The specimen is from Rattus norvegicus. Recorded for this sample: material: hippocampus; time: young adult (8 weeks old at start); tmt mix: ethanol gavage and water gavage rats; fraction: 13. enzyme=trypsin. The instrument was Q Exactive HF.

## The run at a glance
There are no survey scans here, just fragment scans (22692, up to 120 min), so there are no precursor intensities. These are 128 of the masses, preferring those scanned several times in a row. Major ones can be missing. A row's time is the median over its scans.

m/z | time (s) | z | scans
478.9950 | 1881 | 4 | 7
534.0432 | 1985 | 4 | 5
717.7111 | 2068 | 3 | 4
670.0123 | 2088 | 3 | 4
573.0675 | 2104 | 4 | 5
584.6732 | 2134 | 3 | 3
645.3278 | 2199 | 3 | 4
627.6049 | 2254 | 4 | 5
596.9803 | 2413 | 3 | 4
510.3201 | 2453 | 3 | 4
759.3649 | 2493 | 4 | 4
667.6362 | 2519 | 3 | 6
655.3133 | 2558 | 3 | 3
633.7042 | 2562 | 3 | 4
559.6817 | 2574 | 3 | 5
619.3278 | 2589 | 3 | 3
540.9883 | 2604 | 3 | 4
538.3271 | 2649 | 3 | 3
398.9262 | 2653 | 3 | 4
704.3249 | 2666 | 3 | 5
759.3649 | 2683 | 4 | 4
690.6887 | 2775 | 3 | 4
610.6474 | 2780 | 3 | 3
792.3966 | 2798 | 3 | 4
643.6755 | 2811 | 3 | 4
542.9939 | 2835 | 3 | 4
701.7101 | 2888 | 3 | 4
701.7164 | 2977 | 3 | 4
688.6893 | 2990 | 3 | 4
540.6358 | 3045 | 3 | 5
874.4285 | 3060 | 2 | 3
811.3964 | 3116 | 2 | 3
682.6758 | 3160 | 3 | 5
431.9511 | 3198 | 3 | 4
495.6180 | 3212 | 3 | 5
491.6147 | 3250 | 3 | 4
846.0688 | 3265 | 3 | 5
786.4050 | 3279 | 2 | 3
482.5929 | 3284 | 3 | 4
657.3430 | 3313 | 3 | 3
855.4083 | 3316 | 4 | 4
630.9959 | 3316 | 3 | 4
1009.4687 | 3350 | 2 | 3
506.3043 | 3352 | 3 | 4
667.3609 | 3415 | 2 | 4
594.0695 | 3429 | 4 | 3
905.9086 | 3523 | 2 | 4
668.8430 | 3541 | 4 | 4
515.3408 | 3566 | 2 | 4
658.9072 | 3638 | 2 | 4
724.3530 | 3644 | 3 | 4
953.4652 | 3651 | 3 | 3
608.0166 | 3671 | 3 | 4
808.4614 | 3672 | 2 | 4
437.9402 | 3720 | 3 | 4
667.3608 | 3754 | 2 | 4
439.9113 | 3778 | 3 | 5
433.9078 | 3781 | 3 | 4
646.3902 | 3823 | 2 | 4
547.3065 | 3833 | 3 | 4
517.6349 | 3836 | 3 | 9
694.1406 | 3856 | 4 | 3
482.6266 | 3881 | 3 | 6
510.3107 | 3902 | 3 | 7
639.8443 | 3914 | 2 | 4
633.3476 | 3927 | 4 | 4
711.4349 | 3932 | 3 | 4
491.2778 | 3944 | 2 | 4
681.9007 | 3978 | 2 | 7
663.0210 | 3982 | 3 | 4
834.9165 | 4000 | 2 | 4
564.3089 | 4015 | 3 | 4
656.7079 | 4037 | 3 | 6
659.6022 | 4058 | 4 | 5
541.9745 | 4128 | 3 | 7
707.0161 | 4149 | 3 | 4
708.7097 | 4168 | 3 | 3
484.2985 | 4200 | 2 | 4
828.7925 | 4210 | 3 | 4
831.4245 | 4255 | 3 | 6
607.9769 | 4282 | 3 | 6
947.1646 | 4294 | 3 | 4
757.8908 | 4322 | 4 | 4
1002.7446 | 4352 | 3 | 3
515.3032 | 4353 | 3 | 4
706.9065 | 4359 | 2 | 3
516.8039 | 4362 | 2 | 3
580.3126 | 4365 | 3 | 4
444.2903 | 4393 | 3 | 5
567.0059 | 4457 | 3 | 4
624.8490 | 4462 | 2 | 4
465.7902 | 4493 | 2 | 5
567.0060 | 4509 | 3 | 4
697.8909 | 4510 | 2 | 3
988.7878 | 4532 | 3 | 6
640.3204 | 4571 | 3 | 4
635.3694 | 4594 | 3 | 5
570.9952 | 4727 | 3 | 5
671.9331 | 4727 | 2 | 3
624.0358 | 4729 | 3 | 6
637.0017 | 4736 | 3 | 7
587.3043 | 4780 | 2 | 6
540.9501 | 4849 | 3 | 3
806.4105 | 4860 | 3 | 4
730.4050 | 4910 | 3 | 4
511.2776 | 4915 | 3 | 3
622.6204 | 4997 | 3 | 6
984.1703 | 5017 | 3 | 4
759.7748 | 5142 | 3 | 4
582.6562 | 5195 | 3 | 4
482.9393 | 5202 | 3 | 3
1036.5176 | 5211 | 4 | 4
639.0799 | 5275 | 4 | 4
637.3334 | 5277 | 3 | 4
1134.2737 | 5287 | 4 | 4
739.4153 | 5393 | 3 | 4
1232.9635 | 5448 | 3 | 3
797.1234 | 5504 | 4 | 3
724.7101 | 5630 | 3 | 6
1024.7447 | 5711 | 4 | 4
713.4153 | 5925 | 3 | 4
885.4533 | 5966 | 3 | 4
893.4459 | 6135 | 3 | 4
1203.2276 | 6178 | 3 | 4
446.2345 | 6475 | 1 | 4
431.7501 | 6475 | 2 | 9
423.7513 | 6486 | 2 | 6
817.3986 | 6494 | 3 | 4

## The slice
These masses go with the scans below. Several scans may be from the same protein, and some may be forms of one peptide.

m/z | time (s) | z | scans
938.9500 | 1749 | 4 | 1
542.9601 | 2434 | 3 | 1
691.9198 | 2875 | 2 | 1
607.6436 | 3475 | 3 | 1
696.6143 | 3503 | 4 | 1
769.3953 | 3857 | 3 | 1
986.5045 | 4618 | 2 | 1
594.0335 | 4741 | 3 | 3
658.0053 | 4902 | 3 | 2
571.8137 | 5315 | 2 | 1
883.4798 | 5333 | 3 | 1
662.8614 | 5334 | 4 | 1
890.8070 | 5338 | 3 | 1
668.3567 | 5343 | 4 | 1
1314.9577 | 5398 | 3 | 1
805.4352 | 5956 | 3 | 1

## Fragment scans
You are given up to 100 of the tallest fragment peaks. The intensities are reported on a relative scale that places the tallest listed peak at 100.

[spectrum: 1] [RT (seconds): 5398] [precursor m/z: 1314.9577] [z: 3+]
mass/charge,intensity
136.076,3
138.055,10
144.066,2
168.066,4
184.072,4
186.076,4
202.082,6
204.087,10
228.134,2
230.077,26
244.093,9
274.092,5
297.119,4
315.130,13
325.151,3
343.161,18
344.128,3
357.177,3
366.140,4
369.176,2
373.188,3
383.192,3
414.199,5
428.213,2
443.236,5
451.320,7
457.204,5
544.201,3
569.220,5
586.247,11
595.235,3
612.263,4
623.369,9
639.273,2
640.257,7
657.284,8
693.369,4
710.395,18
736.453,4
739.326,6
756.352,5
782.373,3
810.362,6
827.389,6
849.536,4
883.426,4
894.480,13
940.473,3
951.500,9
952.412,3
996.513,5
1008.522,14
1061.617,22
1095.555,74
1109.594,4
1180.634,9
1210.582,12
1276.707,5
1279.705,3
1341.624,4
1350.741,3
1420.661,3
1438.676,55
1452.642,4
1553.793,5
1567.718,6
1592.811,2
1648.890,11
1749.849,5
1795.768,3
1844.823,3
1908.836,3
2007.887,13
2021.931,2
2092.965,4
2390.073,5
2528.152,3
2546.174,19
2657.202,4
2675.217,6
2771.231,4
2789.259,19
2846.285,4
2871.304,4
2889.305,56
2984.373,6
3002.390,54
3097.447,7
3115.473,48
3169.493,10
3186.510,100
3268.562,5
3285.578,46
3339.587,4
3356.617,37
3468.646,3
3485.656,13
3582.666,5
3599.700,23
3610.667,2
Sequence: NDINEAVALLTNERPGLDYGGYEPMDSGGPSPGLGGGPR
Reliability: 0.99
From: ubiquitinyl hydrolase 1 (Usp24, A0A8I6A2B7)
Peaks accounted for: imm. Y at 136.076, a2+ at 202.082, int IN at 228.134, b2+ at 230.077, int NE at 244.093, int NEA-H2O at 297.119, int NEA at 315.130, b3-H2O+ at 325.151, b3+ at 343.161, int PMD at 344.128, int INE at 357.177, int PGLD at 383.192, int NEAV at 414.199, int INEA at 428.213, y5+ at 443.236, b4+ at 457.204, b5-NH3+ at 569.220, b5+ at 586.247, b6-H2O+ at 639.273, b6-NH3+ at 640.257, b6+ at 657.284, y8-NH3+ at 693.369, y8+ at 710.395, b7-NH3+ at 739.326, b7+ at 756.352, b8-NH3+ at 810.362, b8+ at 827.389, y10+ at 894.480, b9+ at 940.473, y11+ at 951.500, y12+ at 1008.522, y13+ at 1095.555, y14+ at 1210.582, y15+ at 1341.624, y16-H2O+ at 1420.661, y16+ at 1438.676, b14+ at 1553.793, y17+ at 1567.718, y20+ at 1844.823, y21+ at 2007.887, y25+ at 2390.073, y26-H2O+ at 2528.152, y26+ at 2546.174, y27-H2O+ at 2657.202, y27+ at 2675.217, y28-H2O+ at 2771.231, y28+ at 2789.259, y32-H2O+ at 3169.493, y33-H2O+ at 3268.562, y34-H2O+ at 3339.587, y35-H2O+ at 3468.646, y36-H2O+ at 3582.666

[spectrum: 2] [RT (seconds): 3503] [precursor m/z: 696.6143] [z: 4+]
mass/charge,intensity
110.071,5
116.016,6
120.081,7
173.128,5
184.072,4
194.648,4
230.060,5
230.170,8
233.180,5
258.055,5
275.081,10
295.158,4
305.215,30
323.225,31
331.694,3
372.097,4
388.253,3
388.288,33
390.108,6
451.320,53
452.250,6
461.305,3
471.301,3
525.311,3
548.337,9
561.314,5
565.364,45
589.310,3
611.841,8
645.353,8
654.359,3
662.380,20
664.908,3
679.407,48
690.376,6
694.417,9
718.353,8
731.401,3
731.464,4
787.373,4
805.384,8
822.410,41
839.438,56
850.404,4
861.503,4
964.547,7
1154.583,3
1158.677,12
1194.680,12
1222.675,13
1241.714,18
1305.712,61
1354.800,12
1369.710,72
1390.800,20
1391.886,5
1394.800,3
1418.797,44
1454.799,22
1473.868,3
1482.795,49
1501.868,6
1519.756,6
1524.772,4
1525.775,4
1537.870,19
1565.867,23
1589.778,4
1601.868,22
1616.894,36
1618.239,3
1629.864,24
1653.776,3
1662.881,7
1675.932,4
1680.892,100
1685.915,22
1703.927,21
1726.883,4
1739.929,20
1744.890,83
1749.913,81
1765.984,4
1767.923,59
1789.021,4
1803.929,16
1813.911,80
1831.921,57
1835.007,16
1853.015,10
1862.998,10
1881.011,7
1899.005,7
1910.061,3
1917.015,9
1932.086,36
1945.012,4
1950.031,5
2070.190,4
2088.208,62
Sequence: [+304.2071]-M[+15.9949]HESMK[+304.2071]LFDSIC[+57.0215]NNK[+304.2071] as its M+1 isotope
Reliability: 0.90
From: Guanine nucleotide-binding protein G(i) subunit alpha-2 (Gnai2, P04897) (or a close relative)
Peaks accounted for: imm. H at 110.071, imm. F at 120.081, b2++ at 295.158, cleaved tag at 305.215, y3-NH3++ at 331.694, y1+ at 451.320, b1+ at 452.250, b2-CH4SO+ at 525.311, y2-NH3+ at 548.337, a2+ at 561.314, y2+ at 565.364, b2+ at 589.310, y3-NH3+ at 662.380, y3+ at 679.407, b3+ at 718.353, b4-H2O+ at 787.373, b4+ at 805.384, y4-NH3+ at 822.410, y4+ at 839.438, y7+ at 1154.583, b9-NH3+ at 1726.883, b10-NH3+ at 1813.911

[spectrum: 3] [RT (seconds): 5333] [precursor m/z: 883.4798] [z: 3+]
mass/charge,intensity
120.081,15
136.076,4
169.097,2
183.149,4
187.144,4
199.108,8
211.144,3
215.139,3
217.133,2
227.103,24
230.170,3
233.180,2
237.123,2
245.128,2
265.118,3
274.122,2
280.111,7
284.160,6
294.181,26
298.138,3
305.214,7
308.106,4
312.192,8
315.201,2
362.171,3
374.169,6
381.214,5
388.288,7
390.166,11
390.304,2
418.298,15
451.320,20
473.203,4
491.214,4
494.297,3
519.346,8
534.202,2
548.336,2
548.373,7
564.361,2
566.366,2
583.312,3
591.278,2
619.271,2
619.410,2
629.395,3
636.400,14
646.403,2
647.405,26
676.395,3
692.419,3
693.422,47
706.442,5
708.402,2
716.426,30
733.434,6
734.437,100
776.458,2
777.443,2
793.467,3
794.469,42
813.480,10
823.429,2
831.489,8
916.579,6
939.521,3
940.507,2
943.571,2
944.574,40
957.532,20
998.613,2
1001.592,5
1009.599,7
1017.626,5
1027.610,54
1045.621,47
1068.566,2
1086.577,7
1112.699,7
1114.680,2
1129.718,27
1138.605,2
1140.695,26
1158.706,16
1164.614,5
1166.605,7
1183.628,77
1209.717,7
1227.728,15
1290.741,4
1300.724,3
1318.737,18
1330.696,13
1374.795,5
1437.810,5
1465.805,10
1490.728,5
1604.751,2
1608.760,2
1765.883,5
Sequence: [+304.2071]-ITQSPLTIC[+57.0215]FPEYTGANK[+304.2071]
Reliability: 0.99
From: Guanine nucleotide-binding protein G(i) subunit alpha-2 (Gnai2, P04897)
Peaks accounted for: imm. F at 120.081, imm. Y at 136.076, int PL-CO at 183.149, int LT-CO at 187.144, int PE-CO at 199.108, int PL at 211.144, int LT at 215.139, int FP-CO at 217.133, int PE at 227.103, int YT-CO at 237.123, int FP at 245.128, int YT at 265.118, int IC[+57.0215] at 274.122, int C[+57.0215]F-CO at 280.111, int PLT-H2O at 294.181, cleaved tag at 305.214, int C[+57.0215]F at 308.106, int PLT at 312.192, int FPE at 374.169, int PEY at 390.166, a1+ at 390.304, b1+ at 418.298, y1+ at 451.320, int PEYT at 491.214, b2+ at 519.346, int C[+57.0215]FPE at 534.202, y2-NH3+ at 548.336, y8-H2O++ at 583.312, int PEYTGA at 619.271, a3+ at 619.410, b3-H2O+ at 629.395, y3+ at 636.400, b3+ at 647.405, y4-NH3+ at 676.395, y4+ at 693.422, a4+ at 706.442, b4-H2O+ at 716.426, b4+ at 734.437, y5-H2O+ at 776.458, y5-NH3+ at 777.443, y5+ at 794.469, b5-H2O+ at 813.480, b5+ at 831.489, a6+ at 916.579, y6-H2O+ at 939.521, y6-NH3+ at 940.507, b6+ at 944.574, y6+ at 957.532, a7+ at 1017.626, b7-H2O+ at 1027.610, b7+ at 1045.621, y7-H2O+ at 1068.566, y7+ at 1086.577, b8-H2O+ at 1140.695, b8+ at 1158.706, y8-NH3+ at 1166.605, y8+ at 1183.628, a9+ at 1290.741, b9-H2O+ at 1300.724, b9+ at 1318.737, y9+ at 1330.696, a10+ at 1437.810, b10+ at 1465.805, y10+ at 1490.728

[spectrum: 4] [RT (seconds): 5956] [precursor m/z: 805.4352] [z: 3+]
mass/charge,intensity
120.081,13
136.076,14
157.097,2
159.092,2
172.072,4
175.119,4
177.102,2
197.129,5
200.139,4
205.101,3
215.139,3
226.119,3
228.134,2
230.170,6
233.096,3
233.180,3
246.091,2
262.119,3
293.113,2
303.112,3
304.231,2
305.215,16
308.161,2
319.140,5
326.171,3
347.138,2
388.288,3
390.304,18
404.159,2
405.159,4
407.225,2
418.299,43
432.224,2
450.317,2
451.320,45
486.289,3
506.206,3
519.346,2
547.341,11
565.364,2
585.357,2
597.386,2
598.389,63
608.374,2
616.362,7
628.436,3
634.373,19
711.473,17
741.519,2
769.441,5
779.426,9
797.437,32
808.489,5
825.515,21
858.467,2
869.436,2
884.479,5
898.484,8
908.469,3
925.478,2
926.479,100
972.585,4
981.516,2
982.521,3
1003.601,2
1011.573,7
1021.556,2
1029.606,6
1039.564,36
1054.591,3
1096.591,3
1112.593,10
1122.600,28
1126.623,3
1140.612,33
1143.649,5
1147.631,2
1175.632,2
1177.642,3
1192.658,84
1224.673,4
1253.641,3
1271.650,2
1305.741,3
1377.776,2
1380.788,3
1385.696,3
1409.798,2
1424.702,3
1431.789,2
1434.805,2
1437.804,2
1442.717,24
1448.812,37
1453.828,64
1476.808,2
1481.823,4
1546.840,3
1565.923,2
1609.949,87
Sequence: [+304.2071]-LESYEITMNGFNLFK[+304.2071]
Reliability: 0.99
From: ubiquitinyl hydrolase 1 (Usp24, A0A8I6A2B7)
Peaks accounted for: imm. F at 120.081, imm. Y at 136.076, int NG at 172.072, int IT-H2O at 197.129, int NL-CO at 200.139, int TM-CO at 205.101, int IT at 215.139, int NL at 228.134, int TM at 233.096, int MN at 246.091, int FN at 262.119, int YE at 293.113, int MNG at 303.112, cleaved tag at 305.215, int NGF at 319.140, int TMN at 347.138, a1+ at 390.304, int TMNG at 404.159, b1+ at 418.299, int GFNL at 432.224, y1+ at 451.320, a2+ at 519.346, b2+ at 547.341, y2+ at 598.389, b3-H2O+ at 616.362, b3+ at 634.373, y3+ at 711.473, a4+ at 769.441, b4-H2O+ at 779.426, b4+ at 797.437, y4-NH3+ at 808.489, y4+ at 825.515, a5+ at 898.484, b5-H2O+ at 908.469, y13-H2O++ at 925.478, b5+ at 926.479, y5+ at 972.585, a6+ at 1011.573, b6-H2O+ at 1021.556, y6+ at 1029.606, b6+ at 1039.564, b7-H2O+ at 1122.600, y7-NH3+ at 1126.623, b7+ at 1140.612, y7+ at 1143.649, b8-H2O+ at 1253.641, b8+ at 1271.650, b9+ at 1385.696, b10-H2O+ at 1424.702, b10+ at 1442.717

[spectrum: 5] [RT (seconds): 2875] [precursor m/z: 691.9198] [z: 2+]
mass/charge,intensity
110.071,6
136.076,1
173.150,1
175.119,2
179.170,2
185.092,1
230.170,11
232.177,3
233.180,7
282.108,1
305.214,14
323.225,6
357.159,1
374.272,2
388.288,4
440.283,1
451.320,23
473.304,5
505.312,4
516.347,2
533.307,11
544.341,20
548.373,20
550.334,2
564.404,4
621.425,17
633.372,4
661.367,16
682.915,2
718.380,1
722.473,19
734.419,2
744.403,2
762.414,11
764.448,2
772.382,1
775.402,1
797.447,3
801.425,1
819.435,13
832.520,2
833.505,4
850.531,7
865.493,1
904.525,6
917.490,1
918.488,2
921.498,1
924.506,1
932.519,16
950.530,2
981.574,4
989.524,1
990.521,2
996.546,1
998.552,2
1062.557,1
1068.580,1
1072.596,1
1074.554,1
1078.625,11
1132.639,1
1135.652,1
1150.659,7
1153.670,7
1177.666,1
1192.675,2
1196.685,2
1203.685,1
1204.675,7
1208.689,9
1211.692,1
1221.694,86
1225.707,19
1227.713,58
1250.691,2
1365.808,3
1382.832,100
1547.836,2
Sequence: [+304.2071]-PMQTGIK[+304.2071]
Reliability: 0.99
From: ATP synthase F(1) complex subunit alpha, mitochondrial (Atp5f1a, P15999)
Peaks accounted for: cleaved tag at 305.214, a1+ at 374.272, y1+ at 451.320, a2+ at 505.312, b2+ at 533.307, y2+ at 564.404, y3+ at 621.425, a3+ at 633.372, b3+ at 661.367, prec-H2O++ at 682.915, y4+ at 722.473, a4+ at 734.419, b4-H2O+ at 744.403, b4+ at 762.414, b5-H2O+ at 801.425, b5+ at 819.435, y5-H2O+ at 832.520, y5-NH3+ at 833.505, y5+ at 850.531, a6+ at 904.525, b6+ at 932.519, y6+ at 981.574, prec+ at 1382.832

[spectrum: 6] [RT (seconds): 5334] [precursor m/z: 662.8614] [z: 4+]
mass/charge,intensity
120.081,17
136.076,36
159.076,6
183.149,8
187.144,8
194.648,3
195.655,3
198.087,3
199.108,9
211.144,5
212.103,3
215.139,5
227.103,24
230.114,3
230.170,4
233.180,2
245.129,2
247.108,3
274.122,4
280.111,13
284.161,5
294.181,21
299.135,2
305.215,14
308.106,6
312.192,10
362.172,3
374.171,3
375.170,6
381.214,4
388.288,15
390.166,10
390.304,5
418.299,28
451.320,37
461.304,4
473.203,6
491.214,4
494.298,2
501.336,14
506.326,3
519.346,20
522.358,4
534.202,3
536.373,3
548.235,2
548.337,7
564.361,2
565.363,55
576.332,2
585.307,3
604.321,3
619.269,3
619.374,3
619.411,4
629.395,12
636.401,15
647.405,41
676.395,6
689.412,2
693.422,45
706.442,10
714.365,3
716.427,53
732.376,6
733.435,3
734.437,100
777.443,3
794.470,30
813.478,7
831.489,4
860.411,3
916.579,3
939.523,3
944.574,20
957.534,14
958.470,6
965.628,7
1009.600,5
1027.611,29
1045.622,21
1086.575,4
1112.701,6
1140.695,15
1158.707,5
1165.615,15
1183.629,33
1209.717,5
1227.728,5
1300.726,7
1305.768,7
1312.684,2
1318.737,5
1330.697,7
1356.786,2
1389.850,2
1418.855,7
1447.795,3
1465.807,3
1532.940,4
The same neutral mass as scan 3, at another charge and at about the same time. Shared peaks include that scan's y1+, y3+, y4+, y5+, y6+, y7+, y8+ and y9+.
Sequence: [+304.2071]-ITQSPLTIC[+57.0215]FPEYTGANK[+304.2071]
Reliability: 0.99
From: Guanine nucleotide-binding protein G(i) subunit alpha-2 (Gnai2, P04897)
Peaks accounted for: imm. F at 120.081, imm. Y at 136.076, int TG at 159.076, int PL-CO at 183.149, int LT-CO at 187.144, int PE-CO at 199.108, int PL at 211.144, int TQ-H2O at 212.103, int LT at 215.139, int PE at 227.103, int TQ at 230.114, int FP at 245.129, int IC[+57.0215] at 274.122, int C[+57.0215]F-CO at 280.111, int PLT-H2O at 294.181, cleaved tag at 305.215, int C[+57.0215]F at 308.106, int PLT at 312.192, int FPE at 374.171, int TIC[+57.0215] at 375.170, int PEY at 390.166, a1+ at 390.304, b1+ at 418.299, y1+ at 451.320, int PEYT at 491.214, b2-H2O+ at 501.336, b2+ at 519.346, int C[+57.0215]FPE at 534.202, int PEYTG at 548.235, y2-NH3+ at 548.337, y2+ at 565.363, int PLTIC[+57.0215] at 585.307, int PEYTGA at 619.269, y3-NH3+ at 619.374, a3+ at 619.411, b3-H2O+ at 629.395, y3+ at 636.401, b3+ at 647.405, y4-NH3+ at 676.395, y4+ at 693.422, a4+ at 706.442, b4-H2O+ at 716.427, int PLTIC[+57.0215]F at 732.376, b4+ at 734.437, y5-NH3+ at 777.443, y5+ at 794.470, b5-H2O+ at 813.478, b5+ at 831.489, a6+ at 916.579, y6-H2O+ at 939.523, b6+ at 944.574, y6+ at 957.534, b7-H2O+ at 1027.611, b7+ at 1045.622, y7+ at 1086.575, b8-H2O+ at 1140.695, b8+ at 1158.707, y8-H2O+ at 1165.615, y8+ at 1183.629, b9-H2O+ at 1300.726, y9-H2O+ at 1312.684, b9+ at 1318.737, y9+ at 1330.697, b10-H2O+ at 1447.795, b10+ at 1465.807

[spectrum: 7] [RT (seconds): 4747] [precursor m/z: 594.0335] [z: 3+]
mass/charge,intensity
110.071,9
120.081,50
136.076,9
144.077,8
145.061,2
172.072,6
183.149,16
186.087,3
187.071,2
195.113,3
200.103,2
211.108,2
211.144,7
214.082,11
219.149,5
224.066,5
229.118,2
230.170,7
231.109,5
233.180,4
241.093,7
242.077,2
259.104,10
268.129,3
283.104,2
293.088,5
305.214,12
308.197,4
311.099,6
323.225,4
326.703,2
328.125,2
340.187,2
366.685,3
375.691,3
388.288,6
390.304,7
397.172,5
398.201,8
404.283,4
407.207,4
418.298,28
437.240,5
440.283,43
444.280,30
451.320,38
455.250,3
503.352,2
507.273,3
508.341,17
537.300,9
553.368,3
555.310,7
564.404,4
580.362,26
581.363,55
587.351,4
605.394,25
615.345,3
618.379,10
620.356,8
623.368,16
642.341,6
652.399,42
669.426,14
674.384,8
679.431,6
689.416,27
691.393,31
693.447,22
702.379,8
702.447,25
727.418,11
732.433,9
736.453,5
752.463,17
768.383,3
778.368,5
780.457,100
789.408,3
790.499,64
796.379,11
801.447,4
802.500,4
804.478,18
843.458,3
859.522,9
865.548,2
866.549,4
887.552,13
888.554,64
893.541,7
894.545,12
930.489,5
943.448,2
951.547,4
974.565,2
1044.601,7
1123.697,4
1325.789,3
Sequence: [+304.2071]-LYAQIPPIEK[+304.2071]
Reliability: 0.99
From: Dynein axonemal light chain 1 (Dnal1, A0A096MJZ0)
Peaks accounted for: imm. Y at 136.076, cleaved tag at 305.214, int IPP at 308.197, int PIE at 340.187, a1+ at 390.304, b1+ at 418.298, int PPIE at 437.240, y5++ at 444.280, y1+ at 451.320, a2+ at 553.368, y2+ at 580.362, b2+ at 581.363, b3+ at 652.399, y3+ at 693.447, a4+ at 752.463, b4+ at 780.457, y4+ at 790.499, a5+ at 865.548, y5+ at 887.552, b5+ at 893.541

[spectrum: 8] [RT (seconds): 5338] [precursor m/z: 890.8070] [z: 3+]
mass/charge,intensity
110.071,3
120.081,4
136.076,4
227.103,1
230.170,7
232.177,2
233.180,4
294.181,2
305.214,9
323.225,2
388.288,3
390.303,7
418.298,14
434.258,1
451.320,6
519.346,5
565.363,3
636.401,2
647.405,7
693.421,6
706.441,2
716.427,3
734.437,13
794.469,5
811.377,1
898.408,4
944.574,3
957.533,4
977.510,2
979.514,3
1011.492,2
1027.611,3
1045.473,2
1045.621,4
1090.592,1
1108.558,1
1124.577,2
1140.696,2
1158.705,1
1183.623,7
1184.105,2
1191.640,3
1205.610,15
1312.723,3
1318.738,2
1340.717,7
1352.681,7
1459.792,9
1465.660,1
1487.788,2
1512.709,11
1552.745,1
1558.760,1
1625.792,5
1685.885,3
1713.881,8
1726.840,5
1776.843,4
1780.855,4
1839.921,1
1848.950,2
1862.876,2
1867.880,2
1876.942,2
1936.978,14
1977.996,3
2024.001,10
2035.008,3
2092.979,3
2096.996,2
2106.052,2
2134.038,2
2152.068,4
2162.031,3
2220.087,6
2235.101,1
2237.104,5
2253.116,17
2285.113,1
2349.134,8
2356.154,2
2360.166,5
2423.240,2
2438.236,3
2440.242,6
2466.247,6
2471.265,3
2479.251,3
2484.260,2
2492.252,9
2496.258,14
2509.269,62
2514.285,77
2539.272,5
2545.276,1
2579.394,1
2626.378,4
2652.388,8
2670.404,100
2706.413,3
Compared with scan 3, the neutral mass is about 21.98 Da heavier. The peaks in common include that scan's b7+, b8+, b9+, y1+, y3+, y4+, y5+ and y6+. Shifted by that mass: scan 3's y7+ to 1108.558, y8+ to 1205.610, y9+ to 1352.681, y10+ to 1512.709.
Sequence: [+304.2071]-ITQSPLTIC[+57.0215]FPEYTGANK[+304.2071] + a sodium ion in place of a proton (+21.982 Da) (site open)
Reliability: 0.90
From: Guanine nucleotide-binding protein G(i) subunit alpha-2 (Gnai2, P04897)
Peaks accounted for: imm. F at 120.081, imm. Y at 136.076, cleaved tag at 305.214, a1+ at 390.303, b1+ at 418.298, y1+ at 451.320, b2+ at 519.346, y2+ at 565.363, y3+ at 636.401, b3+ at 647.405, y4+ at 693.421, a4+ at 706.441, b4-H2O+ at 716.427, b4+ at 734.437, y5+ at 794.469, b6+ at 944.574, y6+ at 957.533, b7-H2O+ at 1027.611, b7+ at 1045.621, y7+ at 1108.558, b8-H2O+ at 1140.696, b8+ at 1158.705, y8+ at 1205.610, b9+ at 1318.738, y9+ at 1352.681, y10+ at 1512.709, y11+ at 1625.792, a12+ at 1685.885, b12+ at 1713.881, y12+ at 1726.840, y13+ at 1839.921, a13+ at 1848.950, b13+ at 1876.942, y14+ at 1936.978, b14+ at 1977.996, y15+ at 2024.001, b15+ at 2035.008, b16+ at 2106.052, y16+ at 2152.068, b17+ at 2220.087, y17-H2O+ at 2235.101, y17+ at 2253.116, prec+ at 2670.404

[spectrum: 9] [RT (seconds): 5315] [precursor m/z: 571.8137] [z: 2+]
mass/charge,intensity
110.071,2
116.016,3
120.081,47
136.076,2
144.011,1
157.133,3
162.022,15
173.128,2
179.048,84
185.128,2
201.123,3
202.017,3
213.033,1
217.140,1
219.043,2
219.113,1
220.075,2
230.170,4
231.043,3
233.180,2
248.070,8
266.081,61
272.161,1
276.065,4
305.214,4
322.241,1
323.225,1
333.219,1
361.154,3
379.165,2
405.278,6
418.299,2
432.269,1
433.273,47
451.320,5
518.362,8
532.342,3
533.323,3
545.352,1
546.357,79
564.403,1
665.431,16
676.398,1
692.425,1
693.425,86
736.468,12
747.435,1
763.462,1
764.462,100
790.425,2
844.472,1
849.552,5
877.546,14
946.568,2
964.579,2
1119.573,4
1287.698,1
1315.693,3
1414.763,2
Sequence: [+304.2071]-QLFALSC[+57.0215]
Reliability: 0.99
From: Guanine nucleotide-binding protein G(i) subunit alpha-2 (Gnai2, P04897)
Peaks accounted for: imm. F at 120.081, int AL-CO at 157.133, int LS-CO at 173.128, y1+ at 179.048, int AL at 185.128, int LS at 201.123, int FA at 219.113, y2-H2O+ at 248.070, y2+ at 266.081, int ALS at 272.161, cleaved tag at 305.214, y3-H2O+ at 361.154, y3+ at 379.165, a1+ at 405.278, b1+ at 433.273, a2+ at 518.362, b2+ at 546.357, a3+ at 665.431, b3-NH3+ at 676.398, b3+ at 693.425, a4+ at 736.468, b4-NH3+ at 747.435, b4+ at 764.462, a5+ at 849.552, b5+ at 877.546, b6-H2O+ at 946.568, b6+ at 964.579

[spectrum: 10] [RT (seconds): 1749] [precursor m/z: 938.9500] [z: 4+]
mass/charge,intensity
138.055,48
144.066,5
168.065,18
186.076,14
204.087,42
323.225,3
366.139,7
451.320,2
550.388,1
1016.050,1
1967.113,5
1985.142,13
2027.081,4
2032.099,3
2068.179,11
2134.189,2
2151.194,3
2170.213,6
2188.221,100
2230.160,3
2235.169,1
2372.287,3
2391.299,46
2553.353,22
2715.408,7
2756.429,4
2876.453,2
Sequence: none found

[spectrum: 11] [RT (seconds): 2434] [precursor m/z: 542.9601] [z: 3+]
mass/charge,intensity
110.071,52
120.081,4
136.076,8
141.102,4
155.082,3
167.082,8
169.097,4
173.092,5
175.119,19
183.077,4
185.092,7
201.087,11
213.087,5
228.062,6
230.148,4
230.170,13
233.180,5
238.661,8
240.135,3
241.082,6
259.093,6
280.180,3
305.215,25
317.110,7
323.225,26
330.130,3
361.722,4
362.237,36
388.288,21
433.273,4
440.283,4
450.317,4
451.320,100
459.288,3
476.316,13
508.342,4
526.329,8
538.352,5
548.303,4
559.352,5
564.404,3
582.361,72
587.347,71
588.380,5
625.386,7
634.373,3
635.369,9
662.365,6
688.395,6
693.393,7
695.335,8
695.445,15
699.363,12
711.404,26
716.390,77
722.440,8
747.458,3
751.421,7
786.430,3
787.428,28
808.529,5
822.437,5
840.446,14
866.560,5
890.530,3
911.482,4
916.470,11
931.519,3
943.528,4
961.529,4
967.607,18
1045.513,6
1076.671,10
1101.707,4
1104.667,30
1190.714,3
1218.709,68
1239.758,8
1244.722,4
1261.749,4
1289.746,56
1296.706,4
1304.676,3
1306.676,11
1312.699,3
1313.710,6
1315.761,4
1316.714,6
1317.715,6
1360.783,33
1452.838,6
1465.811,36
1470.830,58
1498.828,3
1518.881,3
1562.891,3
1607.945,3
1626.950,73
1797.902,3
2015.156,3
Sequence: [+304.2071]-GPQEAEEMK[+304.2071]
Reliability: 0.99
From: Torsin-1A-interacting protein 1 (Tor1aip1, Q5PQX1)
Peaks accounted for: cleaved tag at 305.215, int EAE at 330.130, b1+ at 362.237, y1+ at 451.320, b2+ at 459.288, a3+ at 559.352, y2+ at 582.361, b3+ at 587.347, a4+ at 688.395, y3-H2O+ at 693.393, b4-NH3+ at 699.363, y3+ at 711.404, b4+ at 716.390, b5+ at 787.428, y4-H2O+ at 822.437, y4+ at 840.446, y5+ at 911.482, b6+ at 916.470, b7+ at 1045.513

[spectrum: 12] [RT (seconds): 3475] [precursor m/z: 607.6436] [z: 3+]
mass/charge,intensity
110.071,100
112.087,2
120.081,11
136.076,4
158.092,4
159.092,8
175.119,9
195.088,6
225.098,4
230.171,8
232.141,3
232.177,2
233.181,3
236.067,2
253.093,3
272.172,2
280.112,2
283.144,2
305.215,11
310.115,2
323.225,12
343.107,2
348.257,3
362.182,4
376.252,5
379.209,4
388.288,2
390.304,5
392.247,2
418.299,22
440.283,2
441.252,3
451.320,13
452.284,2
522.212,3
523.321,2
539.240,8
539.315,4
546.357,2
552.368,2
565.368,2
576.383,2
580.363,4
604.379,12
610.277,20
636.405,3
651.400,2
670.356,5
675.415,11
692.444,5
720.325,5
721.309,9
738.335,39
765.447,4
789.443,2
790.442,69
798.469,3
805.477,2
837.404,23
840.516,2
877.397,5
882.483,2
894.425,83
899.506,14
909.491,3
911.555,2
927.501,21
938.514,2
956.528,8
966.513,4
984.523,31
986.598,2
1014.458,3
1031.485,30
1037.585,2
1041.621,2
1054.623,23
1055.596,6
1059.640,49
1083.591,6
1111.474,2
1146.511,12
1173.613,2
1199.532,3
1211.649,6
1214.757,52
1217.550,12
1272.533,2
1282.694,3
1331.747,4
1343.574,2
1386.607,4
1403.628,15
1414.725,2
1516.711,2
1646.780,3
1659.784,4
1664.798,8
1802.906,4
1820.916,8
Sequence: [+304.2071]-LWADHGVQAC[+57.0215]FGR
Reliability: 0.99
From: Guanine nucleotide-binding protein G(i) subunit alpha-2 (Gnai2, P04897)
Peaks accounted for: imm. H at 110.071, imm. R-NH3 at 112.087, imm. F at 120.081, y1-NH3+ at 158.092, imm. W at 159.092, y1+ at 175.119, int HG at 195.088, int DH-CO at 225.098, y2+ at 232.141, int DH at 253.093, cleaved tag at 305.215, int DHG at 310.115, y3-NH3+ at 362.182, y3+ at 379.209, a1+ at 390.304, b1+ at 418.299, y4-NH3+ at 522.212, y4+ at 539.240, a2+ at 576.383, b2+ at 604.379, y5+ at 610.277, b3+ at 675.415, y6-NH3+ at 721.309, y6+ at 738.335, b4+ at 790.442, y7+ at 837.404, y8-NH3+ at 877.397, y8+ at 894.425, a5+ at 899.506, b5-H2O+ at 909.491, b5+ at 927.501, a6+ at 956.528, b6-H2O+ at 966.513, b6+ at 984.523, y9-NH3+ at 1014.458, y9+ at 1031.485, a7+ at 1055.596, b7+ at 1083.591, y10+ at 1146.511, y11-H2O+ at 1199.532, b8+ at 1211.649, y11+ at 1217.550, b9+ at 1282.694, y12-NH3+ at 1386.607, y12+ at 1403.628, prec+ at 1820.916

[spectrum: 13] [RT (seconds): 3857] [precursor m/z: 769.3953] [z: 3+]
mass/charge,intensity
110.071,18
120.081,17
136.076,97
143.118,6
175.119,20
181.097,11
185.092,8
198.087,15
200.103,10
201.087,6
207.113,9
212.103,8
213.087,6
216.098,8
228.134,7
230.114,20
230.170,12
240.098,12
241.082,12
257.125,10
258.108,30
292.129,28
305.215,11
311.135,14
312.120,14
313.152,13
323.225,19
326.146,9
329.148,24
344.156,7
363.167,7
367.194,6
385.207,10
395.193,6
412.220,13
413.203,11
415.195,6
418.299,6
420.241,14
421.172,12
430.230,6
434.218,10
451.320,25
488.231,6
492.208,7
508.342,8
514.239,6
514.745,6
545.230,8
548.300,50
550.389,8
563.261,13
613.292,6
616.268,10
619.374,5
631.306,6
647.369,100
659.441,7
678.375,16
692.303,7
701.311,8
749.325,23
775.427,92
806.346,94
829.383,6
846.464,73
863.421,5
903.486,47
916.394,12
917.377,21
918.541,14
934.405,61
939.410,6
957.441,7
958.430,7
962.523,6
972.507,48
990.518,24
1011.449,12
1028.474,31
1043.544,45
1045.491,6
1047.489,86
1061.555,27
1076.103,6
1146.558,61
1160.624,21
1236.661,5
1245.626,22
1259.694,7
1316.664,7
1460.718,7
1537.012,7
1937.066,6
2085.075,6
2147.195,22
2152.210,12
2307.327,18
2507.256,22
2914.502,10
Sequence: [+304.2071]-N[+0.9840]GAVQAGSAVVLQGGEEMQR
Reliability: 0.99
From: Xaa-Pro dipeptidase (Pepd, Q5I0D7)
Peaks accounted for: y1+ at 175.119, int AGS-H2O at 198.087, int QA at 200.103, int AGS at 216.098, int VQ at 228.134, int QAG at 257.125, cleaved tag at 305.215, int QAGS at 344.156, b1+ at 420.241, y3+ at 434.218, b3+ at 548.300, y4+ at 563.261, a4+ at 619.374, b4+ at 647.369, y5+ at 692.303, y6+ at 749.325, b5+ at 775.427, y7+ at 806.346, b6+ at 846.464, b7+ at 903.486, y8-H2O+ at 916.394, y8-NH3+ at 917.377, y8+ at 934.405, a8+ at 962.523, b8-H2O+ at 972.507, b8+ at 990.518, b9-H2O+ at 1043.544, y9+ at 1047.489, b9+ at 1061.555, y10+ at 1146.558, b10+ at 1160.624, y11+ at 1245.626, b11+ at 1259.694, y12+ at 1316.664, y14+ at 1460.718

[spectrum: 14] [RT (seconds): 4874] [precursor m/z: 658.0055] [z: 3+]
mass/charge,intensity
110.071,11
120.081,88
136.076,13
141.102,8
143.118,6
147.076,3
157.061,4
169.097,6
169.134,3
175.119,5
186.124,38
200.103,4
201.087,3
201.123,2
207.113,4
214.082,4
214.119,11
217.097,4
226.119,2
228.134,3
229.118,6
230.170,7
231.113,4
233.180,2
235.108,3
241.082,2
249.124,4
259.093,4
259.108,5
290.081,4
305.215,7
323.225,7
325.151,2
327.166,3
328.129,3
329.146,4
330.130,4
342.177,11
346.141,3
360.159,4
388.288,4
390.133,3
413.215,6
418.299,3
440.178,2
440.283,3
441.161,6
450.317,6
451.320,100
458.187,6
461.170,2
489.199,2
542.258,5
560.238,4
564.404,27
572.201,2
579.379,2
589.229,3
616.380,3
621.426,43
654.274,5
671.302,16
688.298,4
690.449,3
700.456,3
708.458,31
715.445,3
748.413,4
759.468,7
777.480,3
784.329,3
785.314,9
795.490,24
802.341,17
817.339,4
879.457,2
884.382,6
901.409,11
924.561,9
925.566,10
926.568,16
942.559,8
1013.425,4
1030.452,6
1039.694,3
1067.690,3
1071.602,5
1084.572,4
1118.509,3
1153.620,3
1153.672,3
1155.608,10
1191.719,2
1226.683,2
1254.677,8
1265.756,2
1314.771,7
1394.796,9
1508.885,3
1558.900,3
Sequence: NVQAEEMVEFSSGLK[+304.2071]
Reliability: 0.99
From: ATP synthase F(1) complex subunit alpha, mitochondrial (Atp5f1a, P15999)
Peaks accounted for: imm. F at 120.081, a2+ at 186.124, int QA at 200.103, int AE at 201.087, int VE-CO at 201.123, int FS-CO at 207.113, b2+ at 214.119, int FS-H2O at 217.097, int VQ at 228.134, int VE at 229.118, int FS at 235.108, int EE-H2O at 241.082, int EE at 259.093, cleaved tag at 305.215, b3-NH3+ at 325.151, int QAE at 329.146, int AEE at 330.130, b3+ at 342.177, int EMV at 360.159, int EEM at 390.133, b4+ at 413.215, y1+ at 451.320, int QAEE at 458.187, int AEEM at 461.170, int EEMV at 489.199, b5+ at 542.258, y2+ at 564.404, y3+ at 621.426, b6-NH3+ at 654.274, b6+ at 671.302, y4-H2O+ at 690.449, y4+ at 708.458, y5-H2O+ at 777.480, b7-H2O+ at 784.329, b7-NH3+ at 785.314, y5+ at 795.490, b7+ at 802.341, b8-NH3+ at 884.382, b8+ at 901.409, y6+ at 942.559, b9-NH3+ at 1013.425, b9+ at 1030.452, y7+ at 1071.602

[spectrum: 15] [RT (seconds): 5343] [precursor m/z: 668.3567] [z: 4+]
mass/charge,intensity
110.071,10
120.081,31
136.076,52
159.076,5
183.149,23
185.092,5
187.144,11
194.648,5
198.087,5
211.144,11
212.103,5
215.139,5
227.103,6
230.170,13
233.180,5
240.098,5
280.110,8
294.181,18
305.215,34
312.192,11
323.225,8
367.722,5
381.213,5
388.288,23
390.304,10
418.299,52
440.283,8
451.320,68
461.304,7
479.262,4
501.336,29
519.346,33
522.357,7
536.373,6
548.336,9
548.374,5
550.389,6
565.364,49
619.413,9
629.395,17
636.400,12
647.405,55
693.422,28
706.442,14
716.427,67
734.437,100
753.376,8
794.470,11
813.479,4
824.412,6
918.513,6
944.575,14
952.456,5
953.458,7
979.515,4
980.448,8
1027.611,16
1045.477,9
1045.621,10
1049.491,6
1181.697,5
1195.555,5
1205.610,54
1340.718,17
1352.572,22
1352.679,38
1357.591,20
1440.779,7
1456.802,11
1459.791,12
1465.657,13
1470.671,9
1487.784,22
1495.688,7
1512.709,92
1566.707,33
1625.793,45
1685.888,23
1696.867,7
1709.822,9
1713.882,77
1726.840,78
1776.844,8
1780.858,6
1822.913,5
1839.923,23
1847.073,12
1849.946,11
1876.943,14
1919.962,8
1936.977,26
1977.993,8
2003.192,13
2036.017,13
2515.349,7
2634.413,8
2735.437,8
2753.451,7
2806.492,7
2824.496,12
Same neutral mass as scan 8, in a different charge state and at about the same time. Shared peaks include scan 8's y5+, y8+, y9+, y10+, y11+, y12+, y13+ and y14+.
Sequence: [+304.2071]-ITQSPLTIC[+57.0215]FPEYTGANK[+304.2071], carrying a sodium ion in place of a proton (+21.982 Da) at an undetermined site
Reliability: 0.90
From: Guanine nucleotide-binding protein G(i) subunit alpha-2 (Gnai2, P04897)
Peaks accounted for: imm. F at 120.081, imm. Y at 136.076, int TG at 159.076, int PL-CO at 183.149, int SP at 185.092, int LT-CO at 187.144, int PL at 211.144, int LT at 215.139, int PLT-H2O at 294.181, cleaved tag at 305.215, int PLT at 312.192, a1+ at 390.304, b1+ at 418.299, y1+ at 451.320, b2-H2O+ at 501.336, b2+ at 519.346, y2-NH3+ at 548.336, y2+ at 565.364, a3+ at 619.413, b3-H2O+ at 629.395, y3+ at 636.400, b3+ at 647.405, y4+ at 693.422, a4+ at 706.442, b4-H2O+ at 716.427, b4+ at 734.437, y5+ at 794.470, b5-H2O+ at 813.479, b6+ at 944.575, b7-H2O+ at 1027.611, b7+ at 1045.621, y8+ at 1205.610, y9+ at 1352.679, y10-NH3+ at 1495.688, y10+ at 1512.709, y11+ at 1625.793, a12+ at 1685.888, b12-NH3+ at 1696.867, y12-NH3+ at 1709.822, b12+ at 1713.882, y12+ at 1726.840, y13-NH3+ at 1822.913, y13+ at 1839.923, b13+ at 1876.943, y14-NH3+ at 1919.962, y14+ at 1936.977, b14+ at 1977.993

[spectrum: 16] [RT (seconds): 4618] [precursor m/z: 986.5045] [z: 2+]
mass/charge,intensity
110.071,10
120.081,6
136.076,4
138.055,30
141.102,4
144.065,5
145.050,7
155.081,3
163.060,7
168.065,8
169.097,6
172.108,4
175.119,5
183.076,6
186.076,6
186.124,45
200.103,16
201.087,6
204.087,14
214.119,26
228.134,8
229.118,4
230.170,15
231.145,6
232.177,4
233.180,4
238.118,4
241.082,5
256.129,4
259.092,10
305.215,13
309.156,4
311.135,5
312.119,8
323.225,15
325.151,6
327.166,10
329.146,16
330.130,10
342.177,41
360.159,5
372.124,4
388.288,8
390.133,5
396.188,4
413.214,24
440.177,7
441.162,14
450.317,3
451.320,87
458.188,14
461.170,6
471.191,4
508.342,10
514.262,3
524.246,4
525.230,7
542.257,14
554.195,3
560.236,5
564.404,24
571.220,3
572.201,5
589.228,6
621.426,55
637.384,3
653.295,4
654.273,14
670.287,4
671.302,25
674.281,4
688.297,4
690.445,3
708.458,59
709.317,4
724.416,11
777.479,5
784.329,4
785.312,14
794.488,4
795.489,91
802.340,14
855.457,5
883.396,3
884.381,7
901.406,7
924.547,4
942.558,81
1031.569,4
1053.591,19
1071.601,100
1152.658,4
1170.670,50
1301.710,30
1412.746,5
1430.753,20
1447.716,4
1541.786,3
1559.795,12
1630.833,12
The same neutral mass as scan 14, in a different charge state, but 4 min earlier. Recurring here: that scan's b8+, y1+, y2+, y3+, y4+, y5+, y6+ and y7+.
Sequence: NVQAEEMVEFSSGLK[+304.2071]
Reliability: 0.99
From: ATP synthase F(1) complex subunit alpha, mitochondrial (Atp5f1a, P15999)
Peaks accounted for: imm. F at 120.081, int QA-CO at 172.108, int AE-H2O at 183.076, a2+ at 186.124, int QA at 200.103, int AE at 201.087, b2+ at 214.119, int VQ at 228.134, int VE at 229.118, int EE-H2O at 241.082, int EE at 259.092, cleaved tag at 305.215, int QAE-H2O at 311.135, int AEE-H2O at 312.119, b3-NH3+ at 325.151, int QAE at 329.146, int AEE at 330.130, b3+ at 342.177, int EMV at 360.159, int EEM-H2O at 372.124, int EEM at 390.133, b4-NH3+ at 396.188, b4+ at 413.214, y1+ at 451.320, int QAEE at 458.188, int AEEM at 461.170, a5+ at 514.262, b5-H2O+ at 524.246, b5-NH3+ at 525.230, b5+ at 542.257, y2+ at 564.404, y3+ at 621.426, b6-H2O+ at 653.295, b6-NH3+ at 654.273, b6+ at 671.302, y4-H2O+ at 690.445, y4+ at 708.458, y5-H2O+ at 777.479, b7-H2O+ at 784.329, b7-NH3+ at 785.312, y5+ at 795.489, b7+ at 802.340, b8-H2O+ at 883.396, b8-NH3+ at 884.381, b8+ at 901.406, y6-H2O+ at 924.547, y6+ at 942.558, y7-H2O+ at 1053.591, y7+ at 1071.601, y8-H2O+ at 1152.658, y8+ at 1170.670, y9+ at 1301.710, y10-H2O+ at 1412.746, y10+ at 1430.753, y11-H2O+ at 1541.786, y11+ at 1559.795, y12+ at 1630.833

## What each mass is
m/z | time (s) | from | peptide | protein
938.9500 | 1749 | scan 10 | not assigned | -
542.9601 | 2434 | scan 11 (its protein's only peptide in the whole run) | [+304.2071]-GPQEAEEMK[+304.2071] | Tor1aip1 (rests on one peptide)
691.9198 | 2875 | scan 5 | [+304.2071]-PMQTGIK[+304.2071] | Atp5f1a
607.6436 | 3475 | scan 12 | [+304.2071]-LWADHGVQAC[+57.0215]FGR | Gnai2
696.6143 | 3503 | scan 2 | [+304.2071]-M[+15.9949]HESMK[+304.2071]LFDSIC[+57.0215]NNK[+304.2071] as its M+1 isotope | Gnai2 (or a close relative)
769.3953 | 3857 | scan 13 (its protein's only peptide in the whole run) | [+304.2071]-N[+0.9840]GAVQAGSAVVLQGGEEMQR | Pepd (rests on one peptide)
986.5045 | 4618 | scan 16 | NVQAEEMVEFSSGLK[+304.2071] | Atp5f1a
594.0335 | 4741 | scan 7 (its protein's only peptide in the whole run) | [+304.2071]-LYAQIPPIEK[+304.2071] | Dnal1 (rests on one peptide)
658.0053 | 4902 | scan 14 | NVQAEEMVEFSSGLK[+304.2071] | Atp5f1a
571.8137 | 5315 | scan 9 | [+304.2071]-QLFALSC[+57.0215] | Gnai2
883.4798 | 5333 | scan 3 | [+304.2071]-ITQSPLTIC[+57.0215]FPEYTGANK[+304.2071] | Gnai2
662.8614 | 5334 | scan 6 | [+304.2071]-ITQSPLTIC[+57.0215]FPEYTGANK[+304.2071] | Gnai2
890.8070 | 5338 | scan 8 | [+304.2071]-ITQSPLTIC[+57.0215]FPEYTGANK[+304.2071] with a sodium ion in place of a proton (+21.982 Da) (unlocalised) | Gnai2
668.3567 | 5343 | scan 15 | [+304.2071]-ITQSPLTIC[+57.0215]FPEYTGANK[+304.2071] and a sodium ion in place of a proton (+21.982 Da), position not fixed by the fragments | Gnai2
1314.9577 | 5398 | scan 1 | NDINEAVALLTNERPGLDYGGYEPMDSGGPSPGLGGGPR | Usp24
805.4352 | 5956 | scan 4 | [+304.2071]-LESYEITMNGFNLFK[+304.2071] | Usp24

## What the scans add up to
- Scans 1 and 4: 2 peptides of ubiquitinyl hydrolase 1 (Usp24, A0A8I6A2B7). These scans cover residues 32-70 and 796-810 of its 2637 residues.
- Scans 2, 3, 6, 8, 9, 12 and 15: 4 peptides of Guanine nucleotide-binding protein G(i) subunit alpha-2 (Gnai2, P04897). These scans cover residues 106-112, 131-143, 244-258 and 279-296 of its 355 residues. 1 of the peptides could also come from a close relative.
- Scans 5, 14 and 16: 2 peptides of ATP synthase F(1) complex subunit alpha, mitochondrial (Atp5f1a, P15999). These scans cover residues 89-103 and 188-194 of its 553 residues.